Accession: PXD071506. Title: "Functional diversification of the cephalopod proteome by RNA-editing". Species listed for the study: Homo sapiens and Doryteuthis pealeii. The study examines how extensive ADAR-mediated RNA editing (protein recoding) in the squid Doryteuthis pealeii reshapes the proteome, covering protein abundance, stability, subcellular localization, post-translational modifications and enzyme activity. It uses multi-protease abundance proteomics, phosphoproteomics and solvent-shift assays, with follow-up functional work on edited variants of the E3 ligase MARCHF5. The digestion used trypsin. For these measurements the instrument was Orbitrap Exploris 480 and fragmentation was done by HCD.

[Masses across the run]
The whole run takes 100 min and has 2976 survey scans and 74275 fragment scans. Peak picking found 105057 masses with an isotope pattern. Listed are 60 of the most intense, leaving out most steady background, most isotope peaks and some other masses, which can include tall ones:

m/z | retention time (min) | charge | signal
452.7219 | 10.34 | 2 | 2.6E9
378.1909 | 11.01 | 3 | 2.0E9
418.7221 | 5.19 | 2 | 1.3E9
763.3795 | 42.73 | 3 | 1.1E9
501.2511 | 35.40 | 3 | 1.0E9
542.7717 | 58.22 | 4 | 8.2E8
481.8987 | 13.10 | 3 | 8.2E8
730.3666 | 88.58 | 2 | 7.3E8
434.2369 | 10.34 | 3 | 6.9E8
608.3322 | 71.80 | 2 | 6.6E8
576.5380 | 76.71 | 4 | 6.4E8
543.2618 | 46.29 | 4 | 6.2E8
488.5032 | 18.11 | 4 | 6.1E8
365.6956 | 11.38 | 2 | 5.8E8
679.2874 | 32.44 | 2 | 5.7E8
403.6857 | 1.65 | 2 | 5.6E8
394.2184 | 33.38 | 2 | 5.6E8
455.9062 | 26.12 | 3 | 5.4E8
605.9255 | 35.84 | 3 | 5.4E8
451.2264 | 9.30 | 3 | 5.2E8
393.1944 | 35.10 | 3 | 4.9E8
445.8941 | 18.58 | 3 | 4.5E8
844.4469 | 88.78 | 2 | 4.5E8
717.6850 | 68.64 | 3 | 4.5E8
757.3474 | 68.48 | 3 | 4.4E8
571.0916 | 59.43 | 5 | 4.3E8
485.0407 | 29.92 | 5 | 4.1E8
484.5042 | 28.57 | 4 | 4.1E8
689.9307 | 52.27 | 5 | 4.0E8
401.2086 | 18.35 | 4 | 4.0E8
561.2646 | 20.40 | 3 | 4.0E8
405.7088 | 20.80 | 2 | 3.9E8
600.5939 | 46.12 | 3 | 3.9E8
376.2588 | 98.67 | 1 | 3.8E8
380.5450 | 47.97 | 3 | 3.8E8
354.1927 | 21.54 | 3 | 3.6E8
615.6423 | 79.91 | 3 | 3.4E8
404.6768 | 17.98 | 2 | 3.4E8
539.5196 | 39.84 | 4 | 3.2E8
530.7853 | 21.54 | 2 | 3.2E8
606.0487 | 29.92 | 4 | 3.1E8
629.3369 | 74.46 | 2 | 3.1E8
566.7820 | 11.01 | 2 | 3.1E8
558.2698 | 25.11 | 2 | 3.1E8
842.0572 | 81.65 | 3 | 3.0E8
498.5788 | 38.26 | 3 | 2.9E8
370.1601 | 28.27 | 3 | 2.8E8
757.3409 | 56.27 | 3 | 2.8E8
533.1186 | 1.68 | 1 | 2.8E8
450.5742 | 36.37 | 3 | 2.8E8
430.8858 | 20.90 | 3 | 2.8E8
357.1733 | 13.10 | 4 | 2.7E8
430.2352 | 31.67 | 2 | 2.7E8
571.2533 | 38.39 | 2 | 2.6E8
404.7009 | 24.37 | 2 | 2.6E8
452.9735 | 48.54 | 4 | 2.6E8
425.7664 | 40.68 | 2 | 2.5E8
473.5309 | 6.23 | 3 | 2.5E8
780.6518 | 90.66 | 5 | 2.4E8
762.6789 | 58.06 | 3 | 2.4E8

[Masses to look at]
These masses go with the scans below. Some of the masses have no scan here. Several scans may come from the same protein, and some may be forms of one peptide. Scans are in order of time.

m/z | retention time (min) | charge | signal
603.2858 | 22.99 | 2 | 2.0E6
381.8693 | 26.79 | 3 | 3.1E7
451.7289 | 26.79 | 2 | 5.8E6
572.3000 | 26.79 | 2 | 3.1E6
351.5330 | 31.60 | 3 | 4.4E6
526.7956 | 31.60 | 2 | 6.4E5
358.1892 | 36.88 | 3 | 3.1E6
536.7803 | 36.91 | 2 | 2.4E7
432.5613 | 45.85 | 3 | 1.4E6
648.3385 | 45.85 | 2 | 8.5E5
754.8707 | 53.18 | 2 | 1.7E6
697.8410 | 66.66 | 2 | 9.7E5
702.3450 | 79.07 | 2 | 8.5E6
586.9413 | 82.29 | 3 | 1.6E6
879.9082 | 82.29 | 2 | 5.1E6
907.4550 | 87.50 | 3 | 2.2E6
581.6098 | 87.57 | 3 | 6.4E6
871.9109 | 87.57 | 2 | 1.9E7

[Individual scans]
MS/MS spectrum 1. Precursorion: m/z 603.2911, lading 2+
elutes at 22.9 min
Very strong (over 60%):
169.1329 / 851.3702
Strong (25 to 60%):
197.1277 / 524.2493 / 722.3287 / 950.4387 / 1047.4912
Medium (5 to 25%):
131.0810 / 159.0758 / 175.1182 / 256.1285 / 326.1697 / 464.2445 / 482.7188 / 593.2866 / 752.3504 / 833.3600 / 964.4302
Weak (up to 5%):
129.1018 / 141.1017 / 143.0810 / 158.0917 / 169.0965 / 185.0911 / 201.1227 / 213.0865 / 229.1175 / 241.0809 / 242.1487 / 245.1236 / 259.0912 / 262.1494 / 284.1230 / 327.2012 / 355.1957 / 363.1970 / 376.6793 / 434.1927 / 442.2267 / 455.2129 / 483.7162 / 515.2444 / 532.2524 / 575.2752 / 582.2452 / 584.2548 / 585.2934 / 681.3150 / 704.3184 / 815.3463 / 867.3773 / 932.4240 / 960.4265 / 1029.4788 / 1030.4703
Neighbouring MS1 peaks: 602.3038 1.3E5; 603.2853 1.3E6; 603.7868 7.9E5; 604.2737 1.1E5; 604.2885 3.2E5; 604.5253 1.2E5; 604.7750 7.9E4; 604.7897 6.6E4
Peptide call: AAVPDAVGKC[+119.0041]R
Conf.: possible
From: Sodium/potassium-transporting ATPase subunit alpha (A4LAB2, Doryteuthis pealeii) (or a close relative), if the peptide is right
Annotated peaks: 175.1182: y1 | 582.2452: y4 | 681.3150: y5 | 752.3504: y6 | 376.6793: y6++ | 867.3773: y7 | 434.1927: y7++ | 964.4302: y8 | 482.7188: y8++ | 532.2524: y9++ | 143.0810: b2 | 242.1487: b3 | 158.0917: y1-NH3

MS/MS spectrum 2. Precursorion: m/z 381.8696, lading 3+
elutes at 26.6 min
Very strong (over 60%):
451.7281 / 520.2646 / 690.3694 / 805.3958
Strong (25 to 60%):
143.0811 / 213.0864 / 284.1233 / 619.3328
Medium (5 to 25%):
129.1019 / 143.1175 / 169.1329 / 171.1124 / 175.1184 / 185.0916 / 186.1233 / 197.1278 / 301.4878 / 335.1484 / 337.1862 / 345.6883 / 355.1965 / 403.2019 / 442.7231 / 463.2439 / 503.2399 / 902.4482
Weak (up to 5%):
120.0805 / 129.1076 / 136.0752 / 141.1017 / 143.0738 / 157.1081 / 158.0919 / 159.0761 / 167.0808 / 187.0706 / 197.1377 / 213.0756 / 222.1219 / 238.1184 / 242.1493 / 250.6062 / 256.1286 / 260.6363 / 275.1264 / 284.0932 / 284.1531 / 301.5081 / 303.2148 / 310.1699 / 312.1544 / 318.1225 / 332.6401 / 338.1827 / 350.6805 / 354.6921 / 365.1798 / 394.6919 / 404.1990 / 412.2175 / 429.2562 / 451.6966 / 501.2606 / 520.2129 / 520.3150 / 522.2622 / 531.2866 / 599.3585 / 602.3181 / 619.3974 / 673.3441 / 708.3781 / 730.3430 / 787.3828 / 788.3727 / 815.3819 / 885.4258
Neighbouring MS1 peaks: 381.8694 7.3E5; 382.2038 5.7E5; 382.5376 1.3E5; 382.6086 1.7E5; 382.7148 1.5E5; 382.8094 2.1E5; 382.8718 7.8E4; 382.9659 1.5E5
Peptide call: AAVPDAVGKC[+57.0215]R
Conf.: confident
From: Sodium/potassium-transporting ATPase subunit alpha (A4LAB2, Doryteuthis pealeii) (or a close relative)
Annotated peaks: 175.1184: y1 | 335.1484: y2 | 463.2439: y3 | 520.2646: y4 | 260.6363: y4++ | 619.3328: y5 | 310.1699: y5++ | 690.3694: y6 | 345.6883: y6++ | 805.3958: y7 | 403.2019: y7++ | 902.4482: y8 | 451.7281: y8++ | 301.4878: y8+++ | 501.2606: y9++ | 143.0811: b2 | 242.1493: b3 | 157.1081: y1-H2O | 158.0919: y1-NH3 | 318.1225: y2-NH3 | 503.2399: y4-NH3 | 673.3441: y6-NH3 | 787.3828: y7-H2O | 788.3727: y7-NH3 | 394.6919: y7-NH3++ | 885.4258: y8-NH3 | 442.7231: y8-H2O++ | 143.1175: internal AV-CO | 159.0761: internal DA-CO | 169.1329: internal VP-CO | 171.1124: internal AV | 185.0916: internal PD-CO | 186.1233: internal GK | 187.0706: internal DA | 197.1278: internal VP | 213.0864: internal PD | 284.1233: internal PDA | 312.1544: internal VPD

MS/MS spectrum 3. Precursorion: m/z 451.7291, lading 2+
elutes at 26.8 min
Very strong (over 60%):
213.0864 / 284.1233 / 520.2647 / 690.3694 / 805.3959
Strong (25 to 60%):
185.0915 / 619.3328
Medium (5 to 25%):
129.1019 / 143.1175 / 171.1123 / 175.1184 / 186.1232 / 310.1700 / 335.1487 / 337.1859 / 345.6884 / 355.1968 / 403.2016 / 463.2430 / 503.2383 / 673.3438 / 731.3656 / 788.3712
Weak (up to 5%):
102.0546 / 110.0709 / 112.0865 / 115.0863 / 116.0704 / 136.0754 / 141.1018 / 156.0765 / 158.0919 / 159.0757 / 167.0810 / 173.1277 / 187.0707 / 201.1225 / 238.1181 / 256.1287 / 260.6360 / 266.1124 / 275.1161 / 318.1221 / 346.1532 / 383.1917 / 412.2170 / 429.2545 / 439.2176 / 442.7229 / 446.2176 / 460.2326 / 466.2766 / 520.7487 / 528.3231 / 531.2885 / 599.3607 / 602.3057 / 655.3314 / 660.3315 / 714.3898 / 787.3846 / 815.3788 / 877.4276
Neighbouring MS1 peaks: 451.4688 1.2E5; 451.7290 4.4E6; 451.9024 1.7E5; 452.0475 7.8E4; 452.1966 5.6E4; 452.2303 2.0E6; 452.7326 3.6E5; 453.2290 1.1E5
Against scan 2, this peptide measures about 241.14 Da lighter. The two peak together, so the shorter may have broken off the longer in the ion source. Recurring here: that scan's y4, y4++, y5, y5++, y6, y6++, y7 and y7++.
Peptide call: PDAVGKC[+57.0215]R
Conf.: confident
From: Sodium/potassium-transporting ATPase subunit alpha (A4LAB2, Doryteuthis pealeii) (or a close relative)
Annotated peaks: 175.1184: y1 | 335.1487: y2 | 463.2430: y3 | 520.2647: y4 | 260.6360: y4++ | 619.3328: y5 | 310.1700: y5++ | 690.3694: y6 | 345.6884: y6++ | 805.3959: y7 | 403.2016: y7++ | 213.0864: b2 | 284.1233: b3 | 383.1917: b4 | 158.0919: y1-NH3 | 318.1221: y2-NH3 | 446.2176: y3-NH3 | 503.2383: y4-NH3 | 602.3057: y5-NH3 | 673.3438: y6-NH3 | 787.3846: y7-H2O | 788.3712: y7-NH3 | 266.1124: b3-H2O | 185.0915: a2 | 256.1287: a3 | 355.1968: a4 | 442.7229: precursor-H2O++ | 143.1175: internal AV-CO | 159.0757: internal DA-CO | 171.1123: internal AV | 186.1232: internal GK | 187.0707: internal DA | 346.1532: internal GKC[+57.0215] | 112.0865: imm R-NH3

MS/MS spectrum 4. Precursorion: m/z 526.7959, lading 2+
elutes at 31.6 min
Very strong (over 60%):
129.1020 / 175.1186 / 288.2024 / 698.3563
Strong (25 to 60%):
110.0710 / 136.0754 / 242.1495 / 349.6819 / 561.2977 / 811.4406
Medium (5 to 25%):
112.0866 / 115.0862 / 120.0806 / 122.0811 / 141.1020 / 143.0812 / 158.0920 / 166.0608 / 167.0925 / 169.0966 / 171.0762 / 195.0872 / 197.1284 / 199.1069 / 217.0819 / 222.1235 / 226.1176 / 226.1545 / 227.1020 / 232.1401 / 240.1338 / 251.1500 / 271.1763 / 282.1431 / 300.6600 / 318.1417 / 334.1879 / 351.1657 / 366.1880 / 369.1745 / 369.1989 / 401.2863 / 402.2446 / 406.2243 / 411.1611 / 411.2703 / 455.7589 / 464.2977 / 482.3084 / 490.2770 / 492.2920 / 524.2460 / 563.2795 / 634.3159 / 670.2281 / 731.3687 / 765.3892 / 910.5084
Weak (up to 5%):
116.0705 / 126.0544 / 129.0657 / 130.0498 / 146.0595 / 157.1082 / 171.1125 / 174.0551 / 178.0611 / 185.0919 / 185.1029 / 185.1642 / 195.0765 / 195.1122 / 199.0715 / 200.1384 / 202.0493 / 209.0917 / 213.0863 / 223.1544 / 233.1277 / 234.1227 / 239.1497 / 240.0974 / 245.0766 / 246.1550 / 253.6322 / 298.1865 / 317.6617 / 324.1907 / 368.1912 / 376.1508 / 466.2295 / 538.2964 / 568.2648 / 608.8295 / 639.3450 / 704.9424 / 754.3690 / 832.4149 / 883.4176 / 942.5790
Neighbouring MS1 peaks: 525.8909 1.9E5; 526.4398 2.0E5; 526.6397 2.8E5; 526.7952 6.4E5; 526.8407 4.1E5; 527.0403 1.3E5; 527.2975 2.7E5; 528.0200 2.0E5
Peptide call: AAVIHGTDLR
Conf.: confident
From: Sodium/potassium-transporting ATPase subunit alpha (A4LAB2, Doryteuthis pealeii)
Annotated peaks: 175.1186: y1 | 288.2024: y2 | 561.2977: y5 | 698.3563: y6 | 349.6819: y6++ | 811.4406: y7 | 406.2243: y7++ | 910.5084: y8 | 455.7589: y8++ | 143.0812: b2 | 242.1495: b3 | 492.2920: b5 | 765.3892: b8 | 157.1082: y1-H2O | 158.0920: y1-NH3 | 271.1763: y2-NH3 | 115.0862: a2 | 464.2977: a5 | 167.0925: internal HG-CO | 171.1125: internal AV | 195.0872: internal HG | 199.0715: internal TD-H2O | 217.0819: internal TD | 223.1544: internal IH-CO | 251.1500: internal IH | 411.1611: internal HGTD | 110.0710: imm H | 112.0866: imm R-NH3

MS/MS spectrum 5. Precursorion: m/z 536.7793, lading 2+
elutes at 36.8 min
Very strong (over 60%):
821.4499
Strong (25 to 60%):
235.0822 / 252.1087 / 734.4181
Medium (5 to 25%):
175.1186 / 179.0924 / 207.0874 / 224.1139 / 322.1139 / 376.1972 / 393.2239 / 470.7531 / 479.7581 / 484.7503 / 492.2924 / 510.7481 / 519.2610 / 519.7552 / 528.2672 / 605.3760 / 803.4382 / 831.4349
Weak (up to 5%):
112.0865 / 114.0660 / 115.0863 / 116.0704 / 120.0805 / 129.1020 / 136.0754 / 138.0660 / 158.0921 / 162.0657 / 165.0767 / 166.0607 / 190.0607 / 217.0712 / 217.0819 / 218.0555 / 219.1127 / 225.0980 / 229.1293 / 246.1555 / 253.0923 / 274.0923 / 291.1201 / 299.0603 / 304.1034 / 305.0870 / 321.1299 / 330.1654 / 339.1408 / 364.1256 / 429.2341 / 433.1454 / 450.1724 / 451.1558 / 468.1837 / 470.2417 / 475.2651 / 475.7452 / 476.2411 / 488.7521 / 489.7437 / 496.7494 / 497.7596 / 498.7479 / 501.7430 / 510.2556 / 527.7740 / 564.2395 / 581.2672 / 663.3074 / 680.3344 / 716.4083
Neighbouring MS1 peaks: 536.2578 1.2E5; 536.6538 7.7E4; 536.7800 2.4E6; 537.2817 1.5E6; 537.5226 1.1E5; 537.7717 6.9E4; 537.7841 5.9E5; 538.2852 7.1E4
Peptide call: NHSEIVFAR
Conf.: confident
From: Sodium/potassium-transporting ATPase subunit alpha (A4LAB2, Doryteuthis pealeii)
Annotated peaks: 175.1186: y1 | 246.1555: y2 | 393.2239: y3 | 492.2924: y4 | 605.3760: y5 | 734.4181: y6 | 821.4499: y7 | 479.7581: y8++ | 252.1087: b2 | 339.1408: b3 | 468.1837: b4 | 581.2672: b5 | 680.3344: b6 | 158.0921: y1-NH3 | 229.1293: y2-NH3 | 376.1972: y3-NH3 | 475.2651: y4-NH3 | 716.4083: y6-H2O | 803.4382: y7-H2O | 470.7531: y8-H2O++ | 235.0822: b2-NH3 | 321.1299: b3-H2O | 322.1139: b3-NH3 | 450.1724: b4-H2O | 451.1558: b4-NH3 | 564.2395: b5-NH3 | 663.3074: b6-NH3 | 224.1139: a2 | 527.7740: precursor-H2O++ | 528.2672: precursor-NH3++ | 207.0874: internal HS-H2O | 217.0819: internal SE | 219.1127: internal FA | 225.0980: internal HS | 330.1654: internal SEI | 429.2341: internal SEIV | 112.0865: imm R-NH3 | 120.0805: imm F

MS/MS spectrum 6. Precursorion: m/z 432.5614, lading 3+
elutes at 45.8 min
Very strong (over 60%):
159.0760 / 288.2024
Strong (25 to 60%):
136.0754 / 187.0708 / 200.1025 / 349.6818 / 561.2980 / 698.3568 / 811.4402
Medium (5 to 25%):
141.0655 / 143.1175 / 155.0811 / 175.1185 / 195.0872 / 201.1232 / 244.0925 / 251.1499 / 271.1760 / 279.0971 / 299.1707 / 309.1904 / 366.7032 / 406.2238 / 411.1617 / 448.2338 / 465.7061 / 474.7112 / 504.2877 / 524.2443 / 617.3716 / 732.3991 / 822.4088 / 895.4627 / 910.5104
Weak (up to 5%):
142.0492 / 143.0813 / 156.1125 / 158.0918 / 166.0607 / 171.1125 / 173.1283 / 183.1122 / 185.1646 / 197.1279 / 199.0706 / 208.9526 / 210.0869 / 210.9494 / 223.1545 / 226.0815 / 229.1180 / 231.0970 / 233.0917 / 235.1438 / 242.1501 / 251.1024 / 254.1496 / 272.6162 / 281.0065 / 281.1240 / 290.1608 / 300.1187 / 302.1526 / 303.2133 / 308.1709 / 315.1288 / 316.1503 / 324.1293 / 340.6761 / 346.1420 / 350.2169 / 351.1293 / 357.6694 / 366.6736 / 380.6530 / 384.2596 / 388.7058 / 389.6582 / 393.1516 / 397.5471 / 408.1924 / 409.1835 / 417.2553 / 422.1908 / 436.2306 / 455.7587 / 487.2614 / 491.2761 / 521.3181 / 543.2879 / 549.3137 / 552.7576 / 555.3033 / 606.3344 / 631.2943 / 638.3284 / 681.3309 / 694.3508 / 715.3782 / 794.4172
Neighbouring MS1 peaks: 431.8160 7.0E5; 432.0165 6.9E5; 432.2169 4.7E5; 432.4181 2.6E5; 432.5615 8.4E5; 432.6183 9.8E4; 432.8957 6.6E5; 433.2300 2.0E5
Relative to scan 4, this peptide measures about 243.09 Da heavier. Shared peaks include that scan's y2, y5, y6, y6++, y7, y7++, y8 and y8++.
Peptide call: DAGAAVIHGTDLR
Conf.: confident
From: Sodium/potassium-transporting ATPase subunit alpha (A4LAB2, Doryteuthis pealeii)
Annotated peaks: 175.1185: y1 | 288.2024: y2 | 561.2980: y5 | 698.3568: y6 | 349.6818: y6++ | 811.4402: y7 | 406.2238: y7++ | 910.5104: y8 | 455.7587: y8++ | 491.2761: y9++ | 555.3033: y11++ | 187.0708: b2 | 244.0925: b3 | 315.1288: b4 | 158.0918: y1-NH3 | 271.1760: y2-NH3 | 543.2879: y5-H2O | 681.3309: y6-NH3 | 340.6761: y6-H2O++ | 794.4172: y7-NH3 | 226.0815: b3-H2O | 159.0760: a2 | 143.0813: internal AA | 143.1175: internal AV-CO | 171.1125: internal AV | 195.0872: internal HG | 200.1025: internal AGA | 201.1232: internal DL-CO | 223.1545: internal IH-CO | 229.1180: internal DL | 242.1501: internal AAV | 251.1499: internal IH | 299.1707: internal GAAV | 308.1709: internal IHG | 350.2169: internal VIH | 411.1617: internal HGTD

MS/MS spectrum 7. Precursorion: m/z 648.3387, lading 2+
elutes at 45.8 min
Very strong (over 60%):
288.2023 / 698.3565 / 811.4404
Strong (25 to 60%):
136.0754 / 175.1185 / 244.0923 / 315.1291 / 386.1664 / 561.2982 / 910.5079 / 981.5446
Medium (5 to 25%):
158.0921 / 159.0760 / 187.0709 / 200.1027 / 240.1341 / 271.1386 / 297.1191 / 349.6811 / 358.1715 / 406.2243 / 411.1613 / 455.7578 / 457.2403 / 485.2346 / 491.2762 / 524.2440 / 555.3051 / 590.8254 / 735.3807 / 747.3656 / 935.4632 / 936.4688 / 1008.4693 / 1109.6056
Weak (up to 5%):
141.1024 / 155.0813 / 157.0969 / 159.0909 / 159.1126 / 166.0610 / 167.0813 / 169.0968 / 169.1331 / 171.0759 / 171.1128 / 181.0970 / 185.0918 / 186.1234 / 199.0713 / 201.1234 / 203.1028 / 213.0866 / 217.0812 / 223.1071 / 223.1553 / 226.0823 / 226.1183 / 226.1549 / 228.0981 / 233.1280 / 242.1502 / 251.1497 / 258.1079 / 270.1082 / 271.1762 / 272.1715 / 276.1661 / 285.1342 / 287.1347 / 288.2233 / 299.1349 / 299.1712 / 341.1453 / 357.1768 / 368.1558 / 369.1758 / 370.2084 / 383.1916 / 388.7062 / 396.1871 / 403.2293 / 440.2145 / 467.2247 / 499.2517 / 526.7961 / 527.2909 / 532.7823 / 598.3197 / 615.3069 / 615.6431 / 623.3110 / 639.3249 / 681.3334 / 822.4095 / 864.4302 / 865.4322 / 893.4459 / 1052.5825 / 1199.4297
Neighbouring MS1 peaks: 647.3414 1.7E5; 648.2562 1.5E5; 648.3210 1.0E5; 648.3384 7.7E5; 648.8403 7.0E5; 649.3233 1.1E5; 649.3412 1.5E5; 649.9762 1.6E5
Same neutral mass as scan 6, in a different charge state and at about the same time. The peaks in common include that scan's y6, y6++, y7, y7++, y8, y8++, y9++ and y11++.
Peptide call: DAGAAVIHGTDLR
Conf.: confident
From: Sodium/potassium-transporting ATPase subunit alpha (A4LAB2, Doryteuthis pealeii)
Annotated peaks: 175.1185: y1 | 288.2023: y2 | 403.2293: y3 | 561.2982: y5 | 698.3565: y6 | 349.6811: y6++ | 811.4404: y7 | 406.2243: y7++ | 910.5079: y8 | 455.7578: y8++ | 981.5446: y9 | 491.2762: y9++ | 1052.5825: y10 | 526.7961: y10++ | 1109.6056: y11 | 555.3051: y11++ | 590.8254: y12++ | 187.0709: b2 | 244.0923: b3 | 315.1291: b4 | 386.1664: b5 | 485.2346: b6 | 598.3197: b7 | 735.3807: b8 | 893.4459: b10 | 1008.4693: b11 | 158.0921: y1-NH3 | 271.1762: y2-NH3 | 681.3334: y6-NH3 | 226.0823: b3-H2O | 297.1191: b4-H2O | 368.1558: b5-H2O | 467.2247: b6-H2O | 159.0760: a2 | 287.1347: a4 | 358.1715: a5 | 457.2403: a6 | 171.1128: internal AV | 199.0713: internal TD-H2O | 200.1027: internal AGA | 217.0812: internal TD | 223.1553: internal IH-CO | 242.1502: internal AAV | 251.1497: internal IH | 271.1386: internal AGAA | 299.1712: internal GAAV | 411.1613: internal HGTD

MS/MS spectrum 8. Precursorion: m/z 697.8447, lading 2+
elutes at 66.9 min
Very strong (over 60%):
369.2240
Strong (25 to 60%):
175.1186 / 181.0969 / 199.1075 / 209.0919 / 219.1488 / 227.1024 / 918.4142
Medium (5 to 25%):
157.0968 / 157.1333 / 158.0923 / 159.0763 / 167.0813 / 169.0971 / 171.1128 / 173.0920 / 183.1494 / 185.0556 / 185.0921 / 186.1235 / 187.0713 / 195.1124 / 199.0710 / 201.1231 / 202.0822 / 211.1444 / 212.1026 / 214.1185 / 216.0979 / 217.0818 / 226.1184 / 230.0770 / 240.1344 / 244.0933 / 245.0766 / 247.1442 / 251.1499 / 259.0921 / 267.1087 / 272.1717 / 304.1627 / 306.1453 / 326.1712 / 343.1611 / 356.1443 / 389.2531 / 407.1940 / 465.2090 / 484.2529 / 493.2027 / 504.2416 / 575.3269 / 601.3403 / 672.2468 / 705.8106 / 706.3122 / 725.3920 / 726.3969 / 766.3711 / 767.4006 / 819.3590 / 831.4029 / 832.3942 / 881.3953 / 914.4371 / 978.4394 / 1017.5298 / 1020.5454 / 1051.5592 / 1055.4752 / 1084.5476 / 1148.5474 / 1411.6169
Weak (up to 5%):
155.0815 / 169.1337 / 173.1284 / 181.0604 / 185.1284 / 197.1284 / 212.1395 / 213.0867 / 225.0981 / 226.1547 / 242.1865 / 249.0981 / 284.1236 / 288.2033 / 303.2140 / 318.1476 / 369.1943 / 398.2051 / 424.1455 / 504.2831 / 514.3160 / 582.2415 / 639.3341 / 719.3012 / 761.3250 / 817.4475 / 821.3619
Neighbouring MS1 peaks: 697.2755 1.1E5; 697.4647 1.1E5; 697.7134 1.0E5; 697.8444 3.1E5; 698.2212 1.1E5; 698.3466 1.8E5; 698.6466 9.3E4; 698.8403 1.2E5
Peptide call: FVGLM[+15.9949]SM[+15.9949]IDPPR
Conf.: probable
From: Sodium/potassium-transporting ATPase subunit alpha (A4LAB2, Doryteuthis pealeii) (or a close relative)
Annotated peaks: 175.1186: y1 | 272.1717: y2 | 369.2240: y3 | 484.2529: y4 | 831.4029: y7 | 978.4394: y8 | 1148.5474: y10 | 247.1442: b2 | 304.1627: b3 | 158.0923: y1-NH3 | 767.4006: y7-CH4SO | 914.4371: y8-CH4SO | 1084.5476: y10-CH4SO | 219.1488: a2 | 318.1476: internal GLM[+15.9949] | 326.1712: internal IDP

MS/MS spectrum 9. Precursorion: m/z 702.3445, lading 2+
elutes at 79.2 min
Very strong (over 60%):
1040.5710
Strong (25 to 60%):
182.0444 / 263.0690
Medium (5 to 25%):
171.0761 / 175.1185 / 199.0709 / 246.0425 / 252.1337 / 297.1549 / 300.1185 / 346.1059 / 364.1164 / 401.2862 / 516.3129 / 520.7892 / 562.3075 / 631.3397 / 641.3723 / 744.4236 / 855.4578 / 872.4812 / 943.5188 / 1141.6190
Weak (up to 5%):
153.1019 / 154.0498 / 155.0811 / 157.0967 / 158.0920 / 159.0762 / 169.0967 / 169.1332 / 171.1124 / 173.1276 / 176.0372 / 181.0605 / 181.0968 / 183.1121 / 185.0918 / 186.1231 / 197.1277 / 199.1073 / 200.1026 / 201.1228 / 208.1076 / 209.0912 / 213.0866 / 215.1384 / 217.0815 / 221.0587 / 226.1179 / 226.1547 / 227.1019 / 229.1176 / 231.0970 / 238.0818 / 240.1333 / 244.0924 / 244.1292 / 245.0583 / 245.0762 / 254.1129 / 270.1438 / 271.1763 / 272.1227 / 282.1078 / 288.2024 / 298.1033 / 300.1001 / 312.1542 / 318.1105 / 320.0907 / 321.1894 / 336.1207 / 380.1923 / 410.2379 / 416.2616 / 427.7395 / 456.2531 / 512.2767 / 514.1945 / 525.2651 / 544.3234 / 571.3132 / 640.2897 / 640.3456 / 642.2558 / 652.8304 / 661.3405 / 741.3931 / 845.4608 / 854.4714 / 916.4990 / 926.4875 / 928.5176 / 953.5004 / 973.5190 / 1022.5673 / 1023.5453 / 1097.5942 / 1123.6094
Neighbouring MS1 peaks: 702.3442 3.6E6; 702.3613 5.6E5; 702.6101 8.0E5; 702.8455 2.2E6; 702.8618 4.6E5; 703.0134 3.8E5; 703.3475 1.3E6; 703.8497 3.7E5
Peptide call: DM[+15.9949]TPAQIDDILR
Conf.: confident
From: Sodium/potassium-transporting ATPase subunit alpha (A4LAB2, Doryteuthis pealeii)
Annotated peaks: 175.1185: y1 | 288.2024: y2 | 401.2862: y3 | 516.3129: y4 | 631.3397: y5 | 744.4236: y6 | 872.4812: y7 | 943.5188: y8 | 1040.5710: y9 | 520.7892: y9++ | 1141.6190: y10 | 571.3132: y10++ | 263.0690: b2 | 364.1164: b3 | 158.0920: y1-NH3 | 271.1763: y2-NH3 | 854.4714: y7-H2O | 855.4578: y7-NH3 | 427.7395: y7-H2O++ | 926.4875: y8-NH3 | 1022.5673: y9-H2O | 1023.5453: y9-NH3 | 512.2767: y9-NH3++ | 1123.6094: y10-H2O | 562.3075: y10-H2O++ | 199.0709: b2-CH4SO | 245.0583: b2-H2O | 300.1185: b3-CH4SO | 346.1059: b3-H2O | 514.1945: b5-H2O | 642.2558: b6-H2O | 336.1207: a3 | 169.0967: internal PA | 171.1124: internal TP-CO | 181.0968: internal TP-H2O | 199.1073: internal TP | 200.1026: internal AQ | 201.1228: internal ID-CO | 229.1176: internal ID | 252.1337: internal TPA-H2O | 270.1438: internal TPA | 297.1549: internal PAQ | 410.2379: internal PAQI | 525.2651: internal PAQID | 640.2897: internal PAQIDD

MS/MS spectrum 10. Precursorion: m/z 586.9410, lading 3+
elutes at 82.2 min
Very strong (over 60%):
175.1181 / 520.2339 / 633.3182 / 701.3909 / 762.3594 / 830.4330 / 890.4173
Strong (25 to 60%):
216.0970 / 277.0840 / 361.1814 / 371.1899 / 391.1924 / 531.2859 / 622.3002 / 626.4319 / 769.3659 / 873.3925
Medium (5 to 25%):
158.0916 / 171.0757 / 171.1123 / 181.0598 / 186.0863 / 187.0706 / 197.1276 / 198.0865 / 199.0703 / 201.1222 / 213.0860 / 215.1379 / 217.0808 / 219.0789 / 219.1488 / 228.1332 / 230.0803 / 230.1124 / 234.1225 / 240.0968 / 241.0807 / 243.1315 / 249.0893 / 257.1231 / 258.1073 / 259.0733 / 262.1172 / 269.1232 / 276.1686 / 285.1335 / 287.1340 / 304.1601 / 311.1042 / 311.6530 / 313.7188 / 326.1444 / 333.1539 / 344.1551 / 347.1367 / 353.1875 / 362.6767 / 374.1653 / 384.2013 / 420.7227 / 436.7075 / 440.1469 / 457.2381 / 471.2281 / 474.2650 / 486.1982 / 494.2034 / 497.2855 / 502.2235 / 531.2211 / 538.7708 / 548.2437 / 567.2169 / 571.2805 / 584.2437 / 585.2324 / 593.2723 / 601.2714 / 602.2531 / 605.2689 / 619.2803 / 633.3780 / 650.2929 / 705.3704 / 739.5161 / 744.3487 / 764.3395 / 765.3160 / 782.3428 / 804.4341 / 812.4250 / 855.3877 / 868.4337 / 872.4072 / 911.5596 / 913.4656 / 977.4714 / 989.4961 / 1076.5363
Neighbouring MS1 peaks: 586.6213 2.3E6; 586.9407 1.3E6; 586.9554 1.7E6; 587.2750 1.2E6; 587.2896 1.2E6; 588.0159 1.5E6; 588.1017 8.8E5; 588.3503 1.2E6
Peptide call: TNFNAAYM[+15.9949]ELGGLGER
Conf.: confident
From: Sodium/potassium-transporting ATPase subunit alpha (A4LAB2, Doryteuthis pealeii)
Annotated peaks: 175.1181: y1 | 304.1601: y2 | 361.1814: y3 | 474.2650: y4 | 531.2859: y5 | 701.3909: y7 | 830.4330: y8 | 977.4714: y9 | 216.0970: b2 | 548.2437: b5 | 619.2803: b6 | 782.3428: b7 | 158.0916: y1-NH3 | 287.1340: y2-NH3 | 344.1551: y3-NH3 | 457.2381: y4-NH3 | 571.2805: y6-NH3 | 812.4250: y8-H2O | 913.4656: y9-CH4SO | 1076.5363: y10-CH4SO | 198.0865: b2-H2O | 199.0703: b2-NH3 | 531.2211: b5-NH3 | 601.2714: b6-H2O | 602.2531: b6-NH3 | 764.3395: b7-H2O | 765.3160: b7-NH3 | 228.1332: internal LGG | 257.1231: internal NAA | 333.1539: internal FNA | 440.1469: internal YM[+15.9949]E

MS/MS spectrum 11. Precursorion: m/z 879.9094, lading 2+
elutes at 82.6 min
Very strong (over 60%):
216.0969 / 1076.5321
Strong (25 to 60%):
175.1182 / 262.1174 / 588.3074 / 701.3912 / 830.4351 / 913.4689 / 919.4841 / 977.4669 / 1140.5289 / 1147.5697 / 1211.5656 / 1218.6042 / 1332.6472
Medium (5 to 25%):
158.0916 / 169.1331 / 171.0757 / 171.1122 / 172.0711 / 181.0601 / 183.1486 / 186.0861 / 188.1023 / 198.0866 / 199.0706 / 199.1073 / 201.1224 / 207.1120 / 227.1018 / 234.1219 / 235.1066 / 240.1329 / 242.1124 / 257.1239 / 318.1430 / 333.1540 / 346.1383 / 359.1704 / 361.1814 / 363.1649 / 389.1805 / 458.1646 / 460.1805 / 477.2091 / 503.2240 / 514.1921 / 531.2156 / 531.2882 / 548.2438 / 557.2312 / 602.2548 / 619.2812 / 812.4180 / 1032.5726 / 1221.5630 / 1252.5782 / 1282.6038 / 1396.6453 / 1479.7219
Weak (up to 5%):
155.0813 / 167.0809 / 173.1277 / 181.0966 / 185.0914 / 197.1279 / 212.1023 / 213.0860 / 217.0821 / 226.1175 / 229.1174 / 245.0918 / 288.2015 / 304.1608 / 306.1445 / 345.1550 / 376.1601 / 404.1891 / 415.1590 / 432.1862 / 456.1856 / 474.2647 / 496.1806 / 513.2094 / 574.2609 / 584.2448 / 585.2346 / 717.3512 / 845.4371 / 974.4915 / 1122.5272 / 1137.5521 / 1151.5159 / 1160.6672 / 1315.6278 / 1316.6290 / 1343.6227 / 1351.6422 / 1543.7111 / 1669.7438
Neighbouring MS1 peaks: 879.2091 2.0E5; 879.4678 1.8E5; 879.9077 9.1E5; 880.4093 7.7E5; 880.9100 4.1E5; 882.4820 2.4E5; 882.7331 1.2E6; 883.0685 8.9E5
Same neutral mass as scan 10, in a different charge state and at about the same time. Recurring here: that scan's y1, y2, y3, y4, y5, y7, y8 and y9.
Peptide call: TNFNAAYM[+15.9949]ELGGLGER
Conf.: confident
From: Sodium/potassium-transporting ATPase subunit alpha (A4LAB2, Doryteuthis pealeii)
Annotated peaks: 175.1182: y1 | 304.1608: y2 | 361.1814: y3 | 474.2647: y4 | 531.2882: y5 | 588.3074: y6 | 701.3912: y7 | 830.4351: y8 | 977.4669: y9 | 1140.5289: y10 | 1211.5656: y11 | 1282.6038: y12 | 1396.6453: y13 | 1543.7111: y14 | 216.0969: b2 | 363.1649: b3 | 477.2091: b4 | 548.2438: b5 | 619.2812: b6 | 158.0916: y1-NH3 | 812.4180: y8-H2O | 913.4689: y9-CH4SO | 1076.5321: y10-CH4SO | 1122.5272: y10-H2O | 1147.5697: y11-CH4SO | 1218.6042: y12-CH4SO | 1332.6472: y13-CH4SO | 1479.7219: y14-CH4SO | 198.0866: b2-H2O | 199.0706: b2-NH3 | 345.1550: b3-H2O | 346.1383: b3-NH3 | 460.1805: b4-NH3 | 531.2156: b5-NH3 | 602.2548: b6-NH3 | 188.1023: a2 | 171.1122: internal LG | 186.0861: internal NA | 207.1120: internal AY-CO | 234.1219: internal NF-CO | 235.1066: internal AY | 257.1239: internal NAA | 262.1174: internal NF | 306.1445: internal AAY | 333.1540: internal FNA | 376.1601: internal NFN | 404.1891: internal FNAA

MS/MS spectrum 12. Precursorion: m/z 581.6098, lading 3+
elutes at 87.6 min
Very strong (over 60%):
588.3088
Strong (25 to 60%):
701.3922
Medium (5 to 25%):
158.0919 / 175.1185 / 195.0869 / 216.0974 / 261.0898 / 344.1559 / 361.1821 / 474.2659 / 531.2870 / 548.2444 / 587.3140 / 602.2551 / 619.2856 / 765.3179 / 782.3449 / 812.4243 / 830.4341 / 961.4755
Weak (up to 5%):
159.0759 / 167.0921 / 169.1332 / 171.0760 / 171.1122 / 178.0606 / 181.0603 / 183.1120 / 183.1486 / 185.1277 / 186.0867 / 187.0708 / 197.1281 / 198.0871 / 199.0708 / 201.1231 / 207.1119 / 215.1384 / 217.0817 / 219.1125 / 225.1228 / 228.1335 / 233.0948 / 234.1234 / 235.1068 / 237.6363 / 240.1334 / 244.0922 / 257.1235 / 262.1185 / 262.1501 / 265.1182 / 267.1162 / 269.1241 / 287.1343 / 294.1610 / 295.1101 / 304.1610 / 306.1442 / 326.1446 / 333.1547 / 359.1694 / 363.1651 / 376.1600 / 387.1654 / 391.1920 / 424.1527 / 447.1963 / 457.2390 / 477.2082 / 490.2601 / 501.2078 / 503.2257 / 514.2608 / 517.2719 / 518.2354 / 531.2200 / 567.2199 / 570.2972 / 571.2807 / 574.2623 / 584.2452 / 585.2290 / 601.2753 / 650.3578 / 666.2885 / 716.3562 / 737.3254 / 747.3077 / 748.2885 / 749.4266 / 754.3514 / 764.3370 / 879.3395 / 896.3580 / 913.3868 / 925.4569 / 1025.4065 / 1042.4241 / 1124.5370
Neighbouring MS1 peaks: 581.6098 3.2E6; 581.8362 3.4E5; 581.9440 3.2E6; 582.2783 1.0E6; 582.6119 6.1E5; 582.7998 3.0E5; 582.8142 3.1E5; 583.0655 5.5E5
Against scan 10, the neutral mass is about 15.99 Da lighter. The peaks in common include scan 10's b7, y1, y2, y3, y4, y5, y7 and y8. Moved by the same mass: that scan's y9 to 961.4755.
Peptide call: TNFNAAYMELGGLGER
Conf.: confident
From: Sodium/potassium-transporting ATPase subunit alpha (A4LAB2, Doryteuthis pealeii)
Annotated peaks: 175.1185: y1 | 304.1610: y2 | 361.1821: y3 | 474.2659: y4 | 237.6363: y4++ | 531.2870: y5 | 588.3088: y6 | 701.3922: y7 | 830.4341: y8 | 961.4755: y9 | 1124.5370: y10 | 216.0974: b2 | 363.1651: b3 | 477.2082: b4 | 548.2444: b5 | 619.2856: b6 | 782.3449: b7 | 913.3868: b8 | 1042.4241: b9 | 158.0919: y1-NH3 | 287.1343: y2-NH3 | 344.1559: y3-NH3 | 457.2390: y4-NH3 | 514.2608: y5-NH3 | 570.2972: y6-H2O | 571.2807: y6-NH3 | 812.4243: y8-H2O | 198.0871: b2-H2O | 199.0708: b2-NH3 | 531.2200: b5-NH3 | 601.2753: b6-H2O | 602.2551: b6-NH3 | 764.3370: b7-H2O | 765.3179: b7-NH3 | 896.3580: b8-NH3 | 1025.4065: b9-NH3 | 754.3514: a7 | 159.0759: internal GE-CO | 171.1122: internal LG | 186.0867: internal NA | 187.0708: internal GE | 207.1119: internal AY-CO | 228.1335: internal LGG | 233.0948: internal ME-CO | 234.1234: internal NF-CO | 235.1068: internal AY | 257.1235: internal NAA | 261.0898: internal ME | 262.1185: internal NF | 267.1162: internal YM-CO | 295.1101: internal YM | 306.1442: internal AAY | 333.1547: internal FNA | 376.1600: internal NFN | 424.1527: internal YME | 447.1963: internal NFNA

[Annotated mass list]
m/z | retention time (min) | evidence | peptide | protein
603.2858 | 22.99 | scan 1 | AAVPDAVGKC[+119.0041]R (only a guess) | Sodium/potassium-transporting ATPase subunit alpha (A4LAB2) (or a close relative), if the peptide is right
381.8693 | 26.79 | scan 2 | AAVPDAVGKC[+57.0215]R | Sodium/potassium-transporting ATPase subunit alpha (A4LAB2) (or a close relative)
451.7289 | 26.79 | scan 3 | PDAVGKC[+57.0215]R | Sodium/potassium-transporting ATPase subunit alpha (A4LAB2) (or a close relative)
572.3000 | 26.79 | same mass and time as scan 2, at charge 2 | AAVPDAVGKC[+57.0215]R | Sodium/potassium-transporting ATPase subunit alpha (A4LAB2) (or a close relative)
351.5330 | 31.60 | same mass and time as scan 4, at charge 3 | AAVIHGTDLR | Sodium/potassium-transporting ATPase subunit alpha (A4LAB2)
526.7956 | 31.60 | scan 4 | AAVIHGTDLR | Sodium/potassium-transporting ATPase subunit alpha (A4LAB2)
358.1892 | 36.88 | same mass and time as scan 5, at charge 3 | NHSEIVFAR | Sodium/potassium-transporting ATPase subunit alpha (A4LAB2)
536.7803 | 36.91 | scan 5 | NHSEIVFAR | Sodium/potassium-transporting ATPase subunit alpha (A4LAB2)
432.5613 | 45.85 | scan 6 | DAGAAVIHGTDLR | Sodium/potassium-transporting ATPase subunit alpha (A4LAB2)
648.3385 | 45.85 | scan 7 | DAGAAVIHGTDLR | Sodium/potassium-transporting ATPase subunit alpha (A4LAB2)
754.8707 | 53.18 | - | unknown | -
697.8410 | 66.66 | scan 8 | FVGLM[+15.9949]SM[+15.9949]IDPPR | Sodium/potassium-transporting ATPase subunit alpha (A4LAB2) (or a close relative)
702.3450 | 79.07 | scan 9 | DM[+15.9949]TPAQIDDILR | Sodium/potassium-transporting ATPase subunit alpha (A4LAB2)
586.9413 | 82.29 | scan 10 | TNFNAAYM[+15.9949]ELGGLGER | Sodium/potassium-transporting ATPase subunit alpha (A4LAB2)
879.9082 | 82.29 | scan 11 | TNFNAAYM[+15.9949]ELGGLGER | Sodium/potassium-transporting ATPase subunit alpha (A4LAB2)
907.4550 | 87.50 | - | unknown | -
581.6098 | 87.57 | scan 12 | TNFNAAYMELGGLGER | Sodium/potassium-transporting ATPase subunit alpha (A4LAB2)
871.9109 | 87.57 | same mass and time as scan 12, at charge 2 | TNFNAAYMELGGLGER | Sodium/potassium-transporting ATPase subunit alpha (A4LAB2)

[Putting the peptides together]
- Scans 2, 3, 4, 5, 6, 7, 8, 9, 10, 11 and 12: 8 peptides of Sodium/potassium-transporting ATPase subunit alpha (A4LAB2, Doryteuthis pealeii). These scans cover residues 541-556, 590-612 and 664-697 of its 1028 residues. 3 of the peptides could also come from a close relative. Scan 1 may belong here too.